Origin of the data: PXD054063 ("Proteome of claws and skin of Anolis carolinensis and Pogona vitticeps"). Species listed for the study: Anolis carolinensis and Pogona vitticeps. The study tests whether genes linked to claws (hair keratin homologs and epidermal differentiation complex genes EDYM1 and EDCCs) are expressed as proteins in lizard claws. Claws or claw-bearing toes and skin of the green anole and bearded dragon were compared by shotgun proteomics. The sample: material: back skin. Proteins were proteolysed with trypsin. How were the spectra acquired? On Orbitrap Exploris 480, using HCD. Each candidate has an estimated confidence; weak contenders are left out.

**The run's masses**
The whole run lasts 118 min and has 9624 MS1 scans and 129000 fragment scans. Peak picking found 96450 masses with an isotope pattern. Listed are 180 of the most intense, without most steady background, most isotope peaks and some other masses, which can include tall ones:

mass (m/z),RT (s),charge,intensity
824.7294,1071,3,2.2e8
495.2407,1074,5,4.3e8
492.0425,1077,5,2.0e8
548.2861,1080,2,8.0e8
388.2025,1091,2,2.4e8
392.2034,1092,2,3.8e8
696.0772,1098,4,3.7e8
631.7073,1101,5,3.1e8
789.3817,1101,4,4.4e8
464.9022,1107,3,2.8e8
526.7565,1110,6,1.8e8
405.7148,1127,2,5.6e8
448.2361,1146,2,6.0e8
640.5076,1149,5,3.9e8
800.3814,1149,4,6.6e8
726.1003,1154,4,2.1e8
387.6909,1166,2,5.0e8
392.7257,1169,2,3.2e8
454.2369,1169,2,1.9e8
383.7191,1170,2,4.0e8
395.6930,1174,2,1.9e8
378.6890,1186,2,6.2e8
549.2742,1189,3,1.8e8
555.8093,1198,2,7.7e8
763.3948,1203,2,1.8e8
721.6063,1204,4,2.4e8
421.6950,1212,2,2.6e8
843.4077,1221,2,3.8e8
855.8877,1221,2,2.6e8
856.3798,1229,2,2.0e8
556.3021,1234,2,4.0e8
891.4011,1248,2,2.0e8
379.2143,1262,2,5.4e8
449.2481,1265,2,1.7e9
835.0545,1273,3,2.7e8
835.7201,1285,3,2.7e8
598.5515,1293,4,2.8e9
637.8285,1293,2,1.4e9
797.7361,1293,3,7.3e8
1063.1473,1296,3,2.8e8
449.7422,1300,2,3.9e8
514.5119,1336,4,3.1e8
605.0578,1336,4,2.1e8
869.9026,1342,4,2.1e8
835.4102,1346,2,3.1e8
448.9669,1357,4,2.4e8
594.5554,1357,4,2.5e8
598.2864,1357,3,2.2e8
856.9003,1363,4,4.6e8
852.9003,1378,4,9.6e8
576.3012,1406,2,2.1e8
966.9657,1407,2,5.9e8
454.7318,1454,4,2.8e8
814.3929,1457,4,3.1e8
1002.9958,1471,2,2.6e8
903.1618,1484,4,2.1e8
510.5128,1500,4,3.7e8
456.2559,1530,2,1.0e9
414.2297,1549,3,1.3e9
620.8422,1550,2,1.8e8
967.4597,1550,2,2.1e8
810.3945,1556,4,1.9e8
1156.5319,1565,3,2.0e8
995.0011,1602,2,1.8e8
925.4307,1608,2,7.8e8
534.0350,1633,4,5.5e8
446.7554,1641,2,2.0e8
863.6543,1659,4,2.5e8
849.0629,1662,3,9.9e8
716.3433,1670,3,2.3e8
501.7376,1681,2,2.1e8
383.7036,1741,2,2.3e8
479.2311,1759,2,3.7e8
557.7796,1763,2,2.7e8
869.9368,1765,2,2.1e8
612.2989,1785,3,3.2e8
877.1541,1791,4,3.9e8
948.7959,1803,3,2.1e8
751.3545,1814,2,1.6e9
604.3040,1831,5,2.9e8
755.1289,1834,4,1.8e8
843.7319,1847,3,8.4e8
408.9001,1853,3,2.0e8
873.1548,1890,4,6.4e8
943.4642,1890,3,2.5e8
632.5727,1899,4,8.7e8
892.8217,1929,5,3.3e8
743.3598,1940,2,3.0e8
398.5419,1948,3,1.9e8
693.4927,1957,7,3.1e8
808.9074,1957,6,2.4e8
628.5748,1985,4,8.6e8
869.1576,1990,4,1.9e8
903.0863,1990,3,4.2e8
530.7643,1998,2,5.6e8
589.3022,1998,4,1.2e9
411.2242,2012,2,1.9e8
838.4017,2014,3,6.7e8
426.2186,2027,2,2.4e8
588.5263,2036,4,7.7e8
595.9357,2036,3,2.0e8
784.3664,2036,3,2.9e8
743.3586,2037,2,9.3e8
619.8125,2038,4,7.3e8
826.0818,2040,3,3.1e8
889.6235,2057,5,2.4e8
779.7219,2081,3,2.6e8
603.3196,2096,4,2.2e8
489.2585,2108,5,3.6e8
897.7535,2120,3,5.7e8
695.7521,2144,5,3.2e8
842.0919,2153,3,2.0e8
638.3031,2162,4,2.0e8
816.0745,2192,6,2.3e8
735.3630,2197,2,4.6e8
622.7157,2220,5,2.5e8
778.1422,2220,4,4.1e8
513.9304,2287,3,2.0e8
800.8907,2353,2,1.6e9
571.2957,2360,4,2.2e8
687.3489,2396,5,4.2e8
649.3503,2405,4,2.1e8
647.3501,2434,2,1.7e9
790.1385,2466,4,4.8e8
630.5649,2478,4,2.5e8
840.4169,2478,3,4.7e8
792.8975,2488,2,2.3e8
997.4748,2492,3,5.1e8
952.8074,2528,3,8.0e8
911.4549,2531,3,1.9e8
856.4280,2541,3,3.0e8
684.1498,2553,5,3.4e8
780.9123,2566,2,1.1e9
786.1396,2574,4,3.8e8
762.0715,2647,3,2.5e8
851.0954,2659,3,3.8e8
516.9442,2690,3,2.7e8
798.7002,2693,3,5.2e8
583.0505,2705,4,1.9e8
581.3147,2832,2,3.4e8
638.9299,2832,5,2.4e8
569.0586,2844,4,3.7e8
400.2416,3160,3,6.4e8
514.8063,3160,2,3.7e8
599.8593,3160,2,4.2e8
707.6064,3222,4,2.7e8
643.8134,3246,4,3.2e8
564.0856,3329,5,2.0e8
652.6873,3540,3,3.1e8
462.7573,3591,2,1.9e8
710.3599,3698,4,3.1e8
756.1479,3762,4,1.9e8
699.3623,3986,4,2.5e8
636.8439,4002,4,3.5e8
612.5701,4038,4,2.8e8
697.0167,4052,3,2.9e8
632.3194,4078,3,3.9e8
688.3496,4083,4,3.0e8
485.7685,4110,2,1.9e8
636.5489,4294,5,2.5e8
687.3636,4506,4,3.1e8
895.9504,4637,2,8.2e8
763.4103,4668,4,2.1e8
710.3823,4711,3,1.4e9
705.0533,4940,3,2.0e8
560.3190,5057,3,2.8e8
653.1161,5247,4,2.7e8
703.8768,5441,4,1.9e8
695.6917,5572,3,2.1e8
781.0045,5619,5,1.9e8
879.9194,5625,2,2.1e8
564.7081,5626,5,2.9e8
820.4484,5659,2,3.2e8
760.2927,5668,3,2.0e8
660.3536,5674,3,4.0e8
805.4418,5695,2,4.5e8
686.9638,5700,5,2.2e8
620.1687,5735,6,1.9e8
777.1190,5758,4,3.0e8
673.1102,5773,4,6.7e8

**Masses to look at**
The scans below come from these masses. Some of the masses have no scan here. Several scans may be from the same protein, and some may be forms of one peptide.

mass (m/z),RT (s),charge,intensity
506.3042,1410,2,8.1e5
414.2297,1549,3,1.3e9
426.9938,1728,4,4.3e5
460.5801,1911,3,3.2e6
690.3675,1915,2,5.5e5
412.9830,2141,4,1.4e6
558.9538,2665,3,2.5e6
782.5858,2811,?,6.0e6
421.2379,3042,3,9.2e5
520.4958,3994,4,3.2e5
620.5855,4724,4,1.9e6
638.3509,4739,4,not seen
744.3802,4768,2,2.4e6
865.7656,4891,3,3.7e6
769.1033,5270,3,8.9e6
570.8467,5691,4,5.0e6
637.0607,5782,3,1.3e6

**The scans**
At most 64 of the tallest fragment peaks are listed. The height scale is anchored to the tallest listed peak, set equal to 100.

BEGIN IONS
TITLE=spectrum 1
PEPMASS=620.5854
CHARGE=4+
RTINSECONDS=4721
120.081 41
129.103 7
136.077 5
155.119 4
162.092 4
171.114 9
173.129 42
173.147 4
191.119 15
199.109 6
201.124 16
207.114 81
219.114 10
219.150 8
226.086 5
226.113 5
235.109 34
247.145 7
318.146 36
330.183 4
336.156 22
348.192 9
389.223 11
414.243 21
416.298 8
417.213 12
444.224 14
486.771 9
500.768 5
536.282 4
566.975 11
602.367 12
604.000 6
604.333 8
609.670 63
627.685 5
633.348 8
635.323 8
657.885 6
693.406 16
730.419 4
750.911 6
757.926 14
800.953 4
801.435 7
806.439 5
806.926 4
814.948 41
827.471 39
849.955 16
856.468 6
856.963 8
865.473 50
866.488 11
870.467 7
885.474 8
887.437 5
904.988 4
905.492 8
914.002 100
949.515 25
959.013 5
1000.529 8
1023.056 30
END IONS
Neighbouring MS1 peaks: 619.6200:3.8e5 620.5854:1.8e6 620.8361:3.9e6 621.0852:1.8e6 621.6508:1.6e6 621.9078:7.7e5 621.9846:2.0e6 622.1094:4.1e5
Candidates, best first:
- SFTVFAPTNEAFRAIPQGELRK	99%
Peak labels:
| m/z | ion |
|---|---|
| 416.30 | y3 |
| 602.37 | y5 |
| 730.42 | y6 |
| 827.47 | y7 |
| 414.24 | y7^2 |
| 657.89 | y11^2 |
| 693.41 | y12^2 |
| 757.93 | y13^2 |
| 814.95 | y14^2 |
| 865.47 | y15^2 |
| 914.00 | y16^2 |
| 609.67 | y16^3 |
| 949.52 | y17^2 |
| 633.35 | y17^3 |
| 1023.06 | y18^2 |
| 235.11 | b2 |
| 336.16 | b3 |
| 129.10 | y1-H2O |
| 806.44 | y14-NH3^2 |
| 856.47 | y15-H2O^2 |
| 856.96 | y15-NH3^2 |
| 904.99 | y16-H2O^2 |
| 905.49 | y16-NH3^2 |
| 318.15 | b3-H2O |
| 417.21 | b4-H2O |
| 635.32 | b6-H2O |
| 207.11 | a2 |
| 171.11 | internal PT-CO |
| 173.13 | internal TV-CO |
| 191.12 | internal FA-CO |
| 199.11 | internal PT |
| 201.12 | internal TV |
| 219.11 | internal FA |
| 219.15 | internal VF-CO |
| 247.15 | internal VF |
| 330.18 | internal FTV-H2O |
| 348.19 | internal FTV |
| 120.08 | immonium F |

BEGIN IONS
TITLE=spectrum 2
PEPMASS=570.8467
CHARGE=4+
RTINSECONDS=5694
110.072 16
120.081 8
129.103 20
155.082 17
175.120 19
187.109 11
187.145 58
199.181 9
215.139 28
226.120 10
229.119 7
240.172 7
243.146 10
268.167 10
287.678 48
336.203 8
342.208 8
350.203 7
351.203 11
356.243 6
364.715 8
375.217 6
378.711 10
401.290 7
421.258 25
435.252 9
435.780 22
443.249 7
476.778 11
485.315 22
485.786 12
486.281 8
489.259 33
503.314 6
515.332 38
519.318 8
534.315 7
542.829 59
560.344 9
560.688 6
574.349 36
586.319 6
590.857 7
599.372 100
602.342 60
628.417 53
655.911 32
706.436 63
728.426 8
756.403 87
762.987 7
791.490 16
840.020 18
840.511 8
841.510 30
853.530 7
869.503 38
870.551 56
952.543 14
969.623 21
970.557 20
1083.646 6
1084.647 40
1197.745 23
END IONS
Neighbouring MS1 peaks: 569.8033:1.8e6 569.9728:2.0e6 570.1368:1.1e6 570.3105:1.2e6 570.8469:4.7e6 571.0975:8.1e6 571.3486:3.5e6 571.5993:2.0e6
Candidates, best first:
- AFRNIPGITLLDVNKLNLLR	99%
Peak labels:
| m/z | ion |
|---|---|
| 175.12 | y1 |
| 401.29 | y3 |
| 515.33 | y4 |
| 628.42 | y5 |
| 870.55 | y7 |
| 435.78 | y7^2 |
| 969.62 | y8 |
| 485.32 | y8^2 |
| 1084.65 | y9 |
| 542.83 | y9^2 |
| 1197.75 | y10 |
| 599.37 | y10^2 |
| 655.91 | y11^2 |
| 706.44 | y12^2 |
| 762.99 | y13^2 |
| 791.49 | y14^2 |
| 840.02 | y15^2 |
| 560.34 | y15^3 |
| 375.22 | b3 |
| 489.26 | b4 |
| 602.34 | b5 |
| 350.20 | b6^2 |
| 756.40 | b7 |
| 378.71 | b7^2 |
| 869.50 | b8 |
| 435.25 | b8^2 |
| 970.56 | b9 |
| 485.79 | b9^2 |
| 1083.65 | b10 |
| 853.53 | y7-NH3 |
| 534.32 | y9-NH3^2 |
| 590.86 | y10-NH3^2 |
| 952.54 | b9-H2O |
| 476.78 | b9-H2O^2 |
| 574.35 | a5 |
| 728.43 | a7 |
| 841.51 | a8 |
| 155.08 | internal PG |
| 187.15 | internal IT-CO |
| 215.14 | internal IT |
| 229.12 | internal LD |
| 243.15 | internal NK |
| 268.17 | internal IPG |
| 443.25 | internal TLLD |
| 120.08 | immonium F |

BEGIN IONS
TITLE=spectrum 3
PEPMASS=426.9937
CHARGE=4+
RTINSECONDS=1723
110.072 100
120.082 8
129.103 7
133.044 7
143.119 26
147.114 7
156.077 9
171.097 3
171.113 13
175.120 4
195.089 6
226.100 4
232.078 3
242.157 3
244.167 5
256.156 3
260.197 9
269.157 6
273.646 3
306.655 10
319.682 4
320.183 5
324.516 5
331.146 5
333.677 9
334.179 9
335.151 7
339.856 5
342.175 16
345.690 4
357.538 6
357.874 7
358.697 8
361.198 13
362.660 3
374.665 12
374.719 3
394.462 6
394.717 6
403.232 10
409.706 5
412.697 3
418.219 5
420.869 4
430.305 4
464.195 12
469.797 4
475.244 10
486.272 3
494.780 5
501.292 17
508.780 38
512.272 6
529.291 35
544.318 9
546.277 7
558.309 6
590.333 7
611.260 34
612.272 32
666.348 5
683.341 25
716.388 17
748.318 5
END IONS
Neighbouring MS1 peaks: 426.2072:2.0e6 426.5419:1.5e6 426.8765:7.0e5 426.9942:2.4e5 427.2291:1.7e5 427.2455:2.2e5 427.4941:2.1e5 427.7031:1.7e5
Candidates, best first:
- IRGRHQGPNVC(cam)AVLK	99%
Peak labels:
| m/z | ion |
|---|---|
| 147.11 | y1 |
| 260.20 | y2 |
| 430.31 | y4 |
| 590.33 | y5 |
| 242.16 | b4^2 |
| 374.72 | b6^2 |
| 403.23 | b7^2 |
| 269.16 | b7^3 |
| 508.78 | b9^2 |
| 558.31 | b10^2 |
| 129.10 | y1-H2O |
| 394.72 | b7-NH3^2 |
| 331.15 | internal VC(cam)A |
| 110.07 | immonium H |
| 133.04 | immonium C(cam) |
Likely co-fragmented peptide: RFGPAHFEC(cam)R/3 at m/z 426.21, with y1 175.12, y2 335.15, b3 361.20, y3 464.20, b5 529.29, y4 611.26, b6 666.35, y5 748.32

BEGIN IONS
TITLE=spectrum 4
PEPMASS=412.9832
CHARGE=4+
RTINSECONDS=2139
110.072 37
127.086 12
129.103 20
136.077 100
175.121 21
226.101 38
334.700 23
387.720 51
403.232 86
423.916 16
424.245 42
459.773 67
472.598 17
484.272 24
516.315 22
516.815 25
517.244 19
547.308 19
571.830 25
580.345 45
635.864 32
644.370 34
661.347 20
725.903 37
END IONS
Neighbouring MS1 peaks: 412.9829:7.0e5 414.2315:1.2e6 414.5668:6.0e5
Candidates, best first:
- TPYQQILHHSRIR	99%
Peak labels:
| m/z | ion |
|---|---|
| 175.12 | y1 |
| 334.70 | y5^2 |
| 403.23 | y6^2 |
| 459.77 | y7^2 |
| 516.32 | y8^2 |
| 580.35 | y9^2 |
| 644.37 | y10^2 |
| 725.90 | y11^2 |
| 484.27 | y11^3 |
| 387.72 | y12^4 |
| 571.83 | y9-NH3^2 |
| 635.86 | y10-NH3^2 |
| 517.24 | internal PYQQ |
| 110.07 | immonium H |
| 136.08 | immonium Y |
| 516.82 | y8^2 13C |

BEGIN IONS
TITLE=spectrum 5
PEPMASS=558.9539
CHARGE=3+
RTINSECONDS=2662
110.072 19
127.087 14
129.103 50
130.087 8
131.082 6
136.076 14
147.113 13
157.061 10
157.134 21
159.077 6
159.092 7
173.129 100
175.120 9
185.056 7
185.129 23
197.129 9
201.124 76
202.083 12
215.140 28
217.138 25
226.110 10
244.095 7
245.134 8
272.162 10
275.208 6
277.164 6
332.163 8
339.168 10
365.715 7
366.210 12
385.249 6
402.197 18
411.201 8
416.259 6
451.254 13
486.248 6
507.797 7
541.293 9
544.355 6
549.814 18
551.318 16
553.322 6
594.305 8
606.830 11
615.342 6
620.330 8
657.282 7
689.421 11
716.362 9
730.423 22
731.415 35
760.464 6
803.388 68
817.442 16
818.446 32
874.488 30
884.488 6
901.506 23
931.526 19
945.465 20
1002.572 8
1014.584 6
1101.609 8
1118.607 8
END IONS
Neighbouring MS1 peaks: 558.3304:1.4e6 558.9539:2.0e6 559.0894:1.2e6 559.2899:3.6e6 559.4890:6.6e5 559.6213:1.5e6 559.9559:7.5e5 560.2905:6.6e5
Candidates, best first:
- SNEDQSLGNWQIKR	90%
Peak labels:
| m/z | ion |
|---|---|
| 175.12 | y1 |
| 544.36 | y4 |
| 730.42 | y5 |
| 365.72 | y5^2 |
| 901.51 | y7 |
| 451.25 | y7^2 |
| 1014.58 | y8 |
| 507.80 | y8^2 |
| 1101.61 | y9 |
| 551.32 | y9^2 |
| 615.34 | y10^2 |
| 202.08 | b2 |
| 884.49 | y7-NH3 |
| 606.83 | y10-NH3^2 |
| 185.06 | b2-NH3 |
| 159.09 | immonium W |

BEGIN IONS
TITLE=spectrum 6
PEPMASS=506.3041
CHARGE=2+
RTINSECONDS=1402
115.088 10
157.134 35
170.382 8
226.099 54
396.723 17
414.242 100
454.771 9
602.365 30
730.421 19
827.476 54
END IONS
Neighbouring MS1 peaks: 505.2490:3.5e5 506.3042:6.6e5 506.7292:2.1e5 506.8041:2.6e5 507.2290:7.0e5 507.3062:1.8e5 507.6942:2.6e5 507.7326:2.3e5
Against scan 1, this peptide measures about 1467.72 Da lighter. Shared peaks include scan 1's y5, y6, y7 and y7^2.
Candidates, best first:
- AIPQGELRK	85%
- something else	15%
Peak labels:
| m/z | ion |
|---|---|
| 602.37 | y5 |
| 730.42 | y6 |
| 827.48 | y7 |
| 414.24 | y7^2 |
| 157.13 | a2 |

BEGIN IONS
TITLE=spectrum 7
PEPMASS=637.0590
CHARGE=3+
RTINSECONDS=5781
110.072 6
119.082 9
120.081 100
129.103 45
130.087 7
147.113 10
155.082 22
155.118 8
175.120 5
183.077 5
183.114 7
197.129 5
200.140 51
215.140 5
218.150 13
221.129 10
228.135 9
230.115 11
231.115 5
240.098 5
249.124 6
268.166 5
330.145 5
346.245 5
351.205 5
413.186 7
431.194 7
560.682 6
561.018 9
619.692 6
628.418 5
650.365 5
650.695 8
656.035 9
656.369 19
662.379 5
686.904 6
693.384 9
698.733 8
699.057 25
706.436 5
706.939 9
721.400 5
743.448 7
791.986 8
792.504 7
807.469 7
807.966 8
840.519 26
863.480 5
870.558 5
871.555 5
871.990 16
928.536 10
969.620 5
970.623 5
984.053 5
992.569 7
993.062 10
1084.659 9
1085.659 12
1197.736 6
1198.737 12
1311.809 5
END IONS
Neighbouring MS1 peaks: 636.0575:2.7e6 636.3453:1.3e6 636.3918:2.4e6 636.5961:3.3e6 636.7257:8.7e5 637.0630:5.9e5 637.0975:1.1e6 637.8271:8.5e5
Candidates, best first:
- NIPGITLLDVNKLNLLR selected as M+3	75%
- NIPGITLLDVN(deam)KLNLLR selected as M+2	15%
A deamidated peptide is hard to tell from a heavier isotope of the unmodified one.
Peak labels under the best match:
| m/z | ion |
|---|---|
| 175.12 | y1 |
| 628.42 | y5 |
| 870.56 | y7 |
| 969.62 | y8 |
| 1084.66 | y9 |
| 1197.74 | y10 |
| 706.44 | y12^2 |
| 228.14 | b2 |
| 200.14 | a2 |
| 706.94 | y12^2 13C |
| 871.56 | y7 13C |
| 970.62 | y8 13C |
| 1085.66 | y9 13C |
| 1198.74 | y10 13C |

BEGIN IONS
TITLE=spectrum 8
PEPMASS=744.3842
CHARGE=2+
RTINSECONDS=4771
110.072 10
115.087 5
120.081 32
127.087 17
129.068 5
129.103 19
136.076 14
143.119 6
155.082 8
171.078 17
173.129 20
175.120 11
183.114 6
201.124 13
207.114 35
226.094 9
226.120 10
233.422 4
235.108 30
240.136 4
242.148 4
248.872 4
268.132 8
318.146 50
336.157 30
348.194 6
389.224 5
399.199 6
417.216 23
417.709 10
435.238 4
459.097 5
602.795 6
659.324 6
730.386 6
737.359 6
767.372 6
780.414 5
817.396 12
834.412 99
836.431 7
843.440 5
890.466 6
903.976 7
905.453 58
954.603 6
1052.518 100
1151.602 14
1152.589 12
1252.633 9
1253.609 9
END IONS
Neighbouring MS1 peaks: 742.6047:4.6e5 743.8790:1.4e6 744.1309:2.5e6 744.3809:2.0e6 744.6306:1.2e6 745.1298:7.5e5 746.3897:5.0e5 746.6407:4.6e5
Candidates, best first:
- SFTVFAPTNEAFR selected as M+1	90%
Peak labels:
| m/z | ion |
|---|---|
| 175.12 | y1 |
| 737.36 | y6 |
| 834.41 | y7 |
| 417.71 | y7^2 |
| 905.45 | y8 |
| 1052.52 | y9 |
| 1151.60 | y10 |
| 1252.63 | y11 |
| 235.11 | b2 |
| 336.16 | b3 |
| 817.40 | y7-NH3 |
| 318.15 | b3-H2O |
| 417.22 | b4-H2O |
| 207.11 | a2 |
| 173.13 | internal TV-CO |
| 183.11 | internal TV-H2O |
| 201.12 | internal TV |
| 348.19 | internal FTV |
| 120.08 | immonium F |

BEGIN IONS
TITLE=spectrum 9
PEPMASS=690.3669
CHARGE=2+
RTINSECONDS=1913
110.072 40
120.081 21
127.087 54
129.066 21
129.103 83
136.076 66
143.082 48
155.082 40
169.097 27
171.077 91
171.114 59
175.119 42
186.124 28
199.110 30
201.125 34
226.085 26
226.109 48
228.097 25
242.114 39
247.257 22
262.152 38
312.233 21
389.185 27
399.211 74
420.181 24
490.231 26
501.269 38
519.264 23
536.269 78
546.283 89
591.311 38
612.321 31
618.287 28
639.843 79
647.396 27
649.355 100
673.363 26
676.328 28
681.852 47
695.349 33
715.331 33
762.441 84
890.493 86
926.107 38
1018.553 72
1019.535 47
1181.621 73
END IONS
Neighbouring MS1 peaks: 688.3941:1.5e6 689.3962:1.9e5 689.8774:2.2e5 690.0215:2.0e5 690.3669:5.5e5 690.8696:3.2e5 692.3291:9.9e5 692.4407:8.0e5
Candidates, best first:
- TPYQQILHHSR	99%
Peak labels:
| m/z | ion |
|---|---|
| 175.12 | y1 |
| 262.15 | y2 |
| 399.21 | y3 |
| 536.27 | y4 |
| 649.36 | y5 |
| 762.44 | y6 |
| 890.49 | y7 |
| 1018.55 | y8 |
| 1181.62 | y9 |
| 591.31 | y9^2 |
| 639.84 | y10^2 |
| 199.11 | b2 |
| 490.23 | b4 |
| 618.29 | b5 |
| 501.27 | y8-NH3^2 |
| 171.11 | a2 |
| 681.85 | precursor-NH3^2 |
| 389.19 | internal PYQ |
| 110.07 | immonium H |
| 136.08 | immonium Y |

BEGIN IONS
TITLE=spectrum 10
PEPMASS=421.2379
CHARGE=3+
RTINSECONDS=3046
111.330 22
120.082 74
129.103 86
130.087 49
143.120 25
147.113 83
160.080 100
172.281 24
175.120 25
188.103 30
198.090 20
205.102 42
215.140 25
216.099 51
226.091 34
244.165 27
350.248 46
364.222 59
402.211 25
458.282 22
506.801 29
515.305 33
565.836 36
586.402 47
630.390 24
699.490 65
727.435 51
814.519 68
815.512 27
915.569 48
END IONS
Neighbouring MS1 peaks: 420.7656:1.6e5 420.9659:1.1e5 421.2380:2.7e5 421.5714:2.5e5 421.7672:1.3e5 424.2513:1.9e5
Candidates, best first:
- MTNTDLGRILK	99%
Peak labels:
| m/z | ion |
|---|---|
| 147.11 | y1 |
| 586.40 | y5 |
| 699.49 | y6 |
| 350.25 | y6^2 |
| 814.52 | y7 |
| 915.57 | y8 |
| 458.28 | y8^2 |
| 515.31 | y9^2 |
| 565.84 | y10^2 |
| 129.10 | y1-H2O |
| 130.09 | y1-NH3 |
| 506.80 | y9-NH3^2 |
| 205.10 | a2 |
| 188.10 | internal TN-CO |
| 216.10 | internal TN |

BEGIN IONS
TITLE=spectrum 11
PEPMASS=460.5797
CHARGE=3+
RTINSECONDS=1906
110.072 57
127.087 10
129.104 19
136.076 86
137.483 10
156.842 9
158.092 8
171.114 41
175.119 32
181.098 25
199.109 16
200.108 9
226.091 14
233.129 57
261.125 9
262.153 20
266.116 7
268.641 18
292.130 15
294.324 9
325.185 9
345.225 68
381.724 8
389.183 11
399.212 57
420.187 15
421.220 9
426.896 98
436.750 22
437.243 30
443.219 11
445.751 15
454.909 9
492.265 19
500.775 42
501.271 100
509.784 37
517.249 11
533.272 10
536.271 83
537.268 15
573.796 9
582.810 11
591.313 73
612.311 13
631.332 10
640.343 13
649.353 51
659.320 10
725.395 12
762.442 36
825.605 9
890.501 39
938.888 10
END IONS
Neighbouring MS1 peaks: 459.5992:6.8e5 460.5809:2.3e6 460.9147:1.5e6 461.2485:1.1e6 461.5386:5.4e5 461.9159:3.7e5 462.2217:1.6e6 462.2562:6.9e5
The same neutral mass as scan 9, at another charge and at about the same time. The peaks in common include that scan's y1, y2, y3, y4, y5, y6, y7 and y9^2.
Candidates, best first:
- TPYQQILHHSR	99%
Peak labels:
| m/z | ion |
|---|---|
| 175.12 | y1 |
| 262.15 | y2 |
| 399.21 | y3 |
| 200.11 | y3^2 |
| 536.27 | y4 |
| 268.64 | y4^2 |
| 649.35 | y5 |
| 325.19 | y5^2 |
| 762.44 | y6 |
| 381.72 | y6^2 |
| 890.50 | y7 |
| 445.75 | y7^2 |
| 509.78 | y8^2 |
| 591.31 | y9^2 |
| 426.90 | y10^3 |
| 199.11 | b2 |
| 158.09 | y1-NH3 |
| 436.75 | y7-H2O^2 |
| 437.24 | y7-NH3^2 |
| 500.78 | y8-H2O^2 |
| 501.27 | y8-NH3^2 |
| 582.81 | y9-NH3^2 |
| 181.10 | b2-H2O |
| 171.11 | a2 |
| 454.91 | precursor-NH3^3 |
| 233.13 | internal PY-CO |
| 261.13 | internal PY |
| 292.13 | internal YQ |
| 389.18 | internal PYQ |
| 420.19 | internal YQQ |
| 533.27 | internal YQQI |
| 110.07 | immonium H |
| 136.08 | immonium Y |

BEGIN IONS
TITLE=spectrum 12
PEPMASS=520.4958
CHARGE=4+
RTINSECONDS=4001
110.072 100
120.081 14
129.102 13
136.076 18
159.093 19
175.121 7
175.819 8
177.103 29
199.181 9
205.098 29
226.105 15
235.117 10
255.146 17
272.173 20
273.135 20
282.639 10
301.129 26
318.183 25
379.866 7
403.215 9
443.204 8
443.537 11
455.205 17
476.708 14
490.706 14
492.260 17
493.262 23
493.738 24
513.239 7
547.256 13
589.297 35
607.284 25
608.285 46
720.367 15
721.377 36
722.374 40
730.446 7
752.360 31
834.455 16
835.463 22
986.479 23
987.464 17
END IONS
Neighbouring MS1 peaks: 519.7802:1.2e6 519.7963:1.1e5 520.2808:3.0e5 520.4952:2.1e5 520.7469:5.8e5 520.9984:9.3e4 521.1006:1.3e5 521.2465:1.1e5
Candidates, best first:
- HYPGHSDWLPHYWMPR	99%
Peak labels:
| m/z | ion |
|---|---|
| 175.12 | y1 |
| 272.17 | y2 |
| 403.22 | y3 |
| 589.30 | y4 |
| 752.36 | y5 |
| 986.48 | y7 |
| 493.74 | y7^2 |
| 301.13 | b2 |
| 455.21 | b4 |
| 490.71 | b8^2 |
| 547.26 | b9^2 |
| 443.20 | b11^3 |
| 255.15 | y2-NH3 |
| 273.14 | a2 |
| 110.07 | immonium H |
| 136.08 | immonium Y |
| 159.09 | immonium W |
| 443.54 | b11^3 13C |
Likely co-fragmented peptide: GFLIDGYPR/2 at m/z 519.28, with b2 205.10, b3 318.18, y4 492.26, y5 607.28, y6 720.37

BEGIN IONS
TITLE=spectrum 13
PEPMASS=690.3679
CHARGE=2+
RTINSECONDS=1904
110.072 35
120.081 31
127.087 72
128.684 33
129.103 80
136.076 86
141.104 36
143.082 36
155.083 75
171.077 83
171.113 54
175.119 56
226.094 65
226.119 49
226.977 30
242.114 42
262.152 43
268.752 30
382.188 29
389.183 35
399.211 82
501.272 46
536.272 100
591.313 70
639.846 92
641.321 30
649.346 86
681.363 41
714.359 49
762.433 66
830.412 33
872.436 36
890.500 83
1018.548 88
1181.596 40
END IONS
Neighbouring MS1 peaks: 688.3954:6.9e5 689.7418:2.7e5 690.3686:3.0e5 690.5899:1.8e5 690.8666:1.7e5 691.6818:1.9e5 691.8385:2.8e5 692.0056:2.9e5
Same precursor as scan 9 and at about the same time. Shared peaks include that scan's y4, y5, y6, y7, y8, y9, y9^2 and y10^2.
Candidates, best first:
- TPYQQILHHSR	99%
Peak labels:
| m/z | ion |
|---|---|
| 175.12 | y1 |
| 262.15 | y2 |
| 399.21 | y3 |
| 536.27 | y4 |
| 649.35 | y5 |
| 762.43 | y6 |
| 890.50 | y7 |
| 1018.55 | y8 |
| 1181.60 | y9 |
| 591.31 | y9^2 |
| 639.85 | y10^2 |
| 382.19 | y3-NH3 |
| 501.27 | y8-NH3^2 |
| 714.36 | b6-NH3 |
| 171.11 | a2 |
| 681.36 | precursor-H2O^2 |
| 389.18 | internal PYQ |
| 110.07 | immonium H |
| 136.08 | immonium Y |

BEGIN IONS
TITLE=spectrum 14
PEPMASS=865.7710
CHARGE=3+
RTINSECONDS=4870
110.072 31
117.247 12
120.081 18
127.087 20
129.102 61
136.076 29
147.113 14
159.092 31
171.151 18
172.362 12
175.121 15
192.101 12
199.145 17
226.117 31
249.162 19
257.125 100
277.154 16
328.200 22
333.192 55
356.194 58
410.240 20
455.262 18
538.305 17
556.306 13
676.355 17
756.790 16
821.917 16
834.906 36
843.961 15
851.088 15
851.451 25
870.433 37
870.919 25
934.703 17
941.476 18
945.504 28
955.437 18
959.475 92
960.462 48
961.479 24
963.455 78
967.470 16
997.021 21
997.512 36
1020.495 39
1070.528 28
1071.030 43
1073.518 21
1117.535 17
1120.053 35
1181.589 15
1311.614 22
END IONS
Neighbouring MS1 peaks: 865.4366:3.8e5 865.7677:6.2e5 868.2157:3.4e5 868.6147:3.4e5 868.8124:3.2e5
Candidates, best first:
- AGQVVTIWGSGAGVTHNPPSDMVWK selected as M+1	90%
Peak labels:
| m/z | ion |
|---|---|
| 147.11 | y1 |
| 333.19 | y2 |
| 959.48 | y8 |
| 1073.52 | y9 |
| 1311.61 | y11 |
| 963.46 | y18^2 |
| 1070.53 | y20^2 |
| 1120.05 | y21^2 |
| 257.13 | b3 |
| 356.19 | b4 |
| 455.26 | b5 |
| 556.31 | b6 |
| 129.10 | y1-H2O |
| 538.31 | b6-H2O |
| 328.20 | a4 |
| 171.15 | internal VV-CO |
| 199.15 | internal VV |
| 110.07 | immonium H |
| 159.09 | immonium W |
| 1071.03 | y20^2 13C |

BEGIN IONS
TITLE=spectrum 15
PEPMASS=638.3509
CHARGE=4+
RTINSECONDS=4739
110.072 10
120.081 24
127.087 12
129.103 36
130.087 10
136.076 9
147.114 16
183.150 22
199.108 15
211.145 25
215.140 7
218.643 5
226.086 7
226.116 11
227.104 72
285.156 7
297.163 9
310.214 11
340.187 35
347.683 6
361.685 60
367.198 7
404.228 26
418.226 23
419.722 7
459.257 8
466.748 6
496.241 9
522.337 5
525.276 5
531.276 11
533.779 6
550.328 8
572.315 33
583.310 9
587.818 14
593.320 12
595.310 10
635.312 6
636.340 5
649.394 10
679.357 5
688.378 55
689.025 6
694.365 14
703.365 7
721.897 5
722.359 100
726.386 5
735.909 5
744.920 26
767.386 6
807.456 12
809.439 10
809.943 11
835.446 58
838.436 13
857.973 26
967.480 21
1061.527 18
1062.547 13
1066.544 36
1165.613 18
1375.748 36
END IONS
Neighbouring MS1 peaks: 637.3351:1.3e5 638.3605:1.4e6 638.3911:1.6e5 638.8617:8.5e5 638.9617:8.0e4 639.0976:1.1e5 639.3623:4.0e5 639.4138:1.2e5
Candidates, best first:
- GHRIEEIPELPLVVEDKVEGYK selected as M+1	99%
Peak labels:
| m/z | ion |
|---|---|
| 147.11 | y1 |
| 367.20 | y3 |
| 496.24 | y4 |
| 595.31 | y5 |
| 838.44 | y7 |
| 419.72 | y7^2 |
| 967.48 | y8 |
| 1066.54 | y9 |
| 533.78 | y9^2 |
| 1165.61 | y10 |
| 583.31 | y10^2 |
| 1375.75 | y12 |
| 688.38 | y12^2 |
| 459.26 | y12^3 |
| 744.92 | y13^2 |
| 809.44 | y14^2 |
| 857.97 | y15^2 |
| 572.32 | y15^3 |
| 593.32 | b5 |
| 297.16 | b5^2 |
| 722.36 | b6 |
| 361.69 | b6^2 |
| 835.45 | b7 |
| 418.23 | b7^2 |
| 466.75 | b8^2 |
| 1061.53 | b9 |
| 531.28 | b9^2 |
| 587.82 | b10^2 |
| 636.34 | b11^2 |
| 129.10 | y1-H2O |
| 130.09 | y1-NH3 |
| 735.91 | y13-H2O^2 |
| 694.37 | a6 |
| 183.15 | internal IP-CO |
| 199.11 | internal PE-CO |
| 211.15 | internal IP |
| 227.10 | internal PE |
| 310.21 | internal PLV |
| 340.19 | internal EIP |
| 550.33 | internal PELPL |
| 649.39 | internal PELPLV |
| 110.07 | immonium H |
| 136.08 | immonium Y |
| 809.94 | y14^2 13C |

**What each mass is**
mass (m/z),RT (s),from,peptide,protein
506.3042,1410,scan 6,AIPQGELRK,TGFBI
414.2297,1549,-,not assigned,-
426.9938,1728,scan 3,IRGRHQGPNVC(cam)AVLK,TGFBI
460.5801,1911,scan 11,TPYQQILHHSR,TGFBI
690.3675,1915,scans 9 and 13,TPYQQILHHSR,TGFBI
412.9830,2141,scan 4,TPYQQILHHSRIR,TGFBI
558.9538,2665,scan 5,SNEDQSLGNWQIKR,LMNA
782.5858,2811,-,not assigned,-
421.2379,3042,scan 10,MTNTDLGRILK,RPL4
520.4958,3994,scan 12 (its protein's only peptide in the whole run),HYPGHSDWLPHYWMPR,ASNS (rests on one peptide)
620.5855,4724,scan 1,SFTVFAPTNEAFRAIPQGELRK,TGFBI
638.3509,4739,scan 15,GHRIEEIPELPLVVEDKVEGYK selected as M+1,RPL4
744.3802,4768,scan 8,SFTVFAPTNEAFR selected as M+1,TGFBI
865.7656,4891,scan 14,AGQVVTIWGSGAGVTHNPPSDMVWK selected as M+1,LMNA
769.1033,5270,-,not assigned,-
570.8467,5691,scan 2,AFRNIPGITLLDVNKLNLLR,RPL4
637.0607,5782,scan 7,NIPGITLLDVNKLNLLR selected as M+3 (uncertain),RPL4

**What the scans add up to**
- Scans 1, 3, 4, 6, 8, 9, 11 and 13: 6 peptides of Transforming growth factor-beta-induced protein ig-h3 (TGFBI, A0A6J0STJ4). These scans cover residues 24-49 and 528-549 of its 676 residues.
- Scans 2, 7, 10 and 15: 4 peptides of Large ribosomal subunit protein uL4 (RPL4, A0A6J0UT19). These scans cover residues 141-162, 220-239 and 284-294 of its 372 residues.
- Scans 5 and 14: 2 peptides of Lamin isoform X2 (LMNA, A0A6J0VJJ0). These scans cover residues 458-471 and 491-515 of its 664 residues.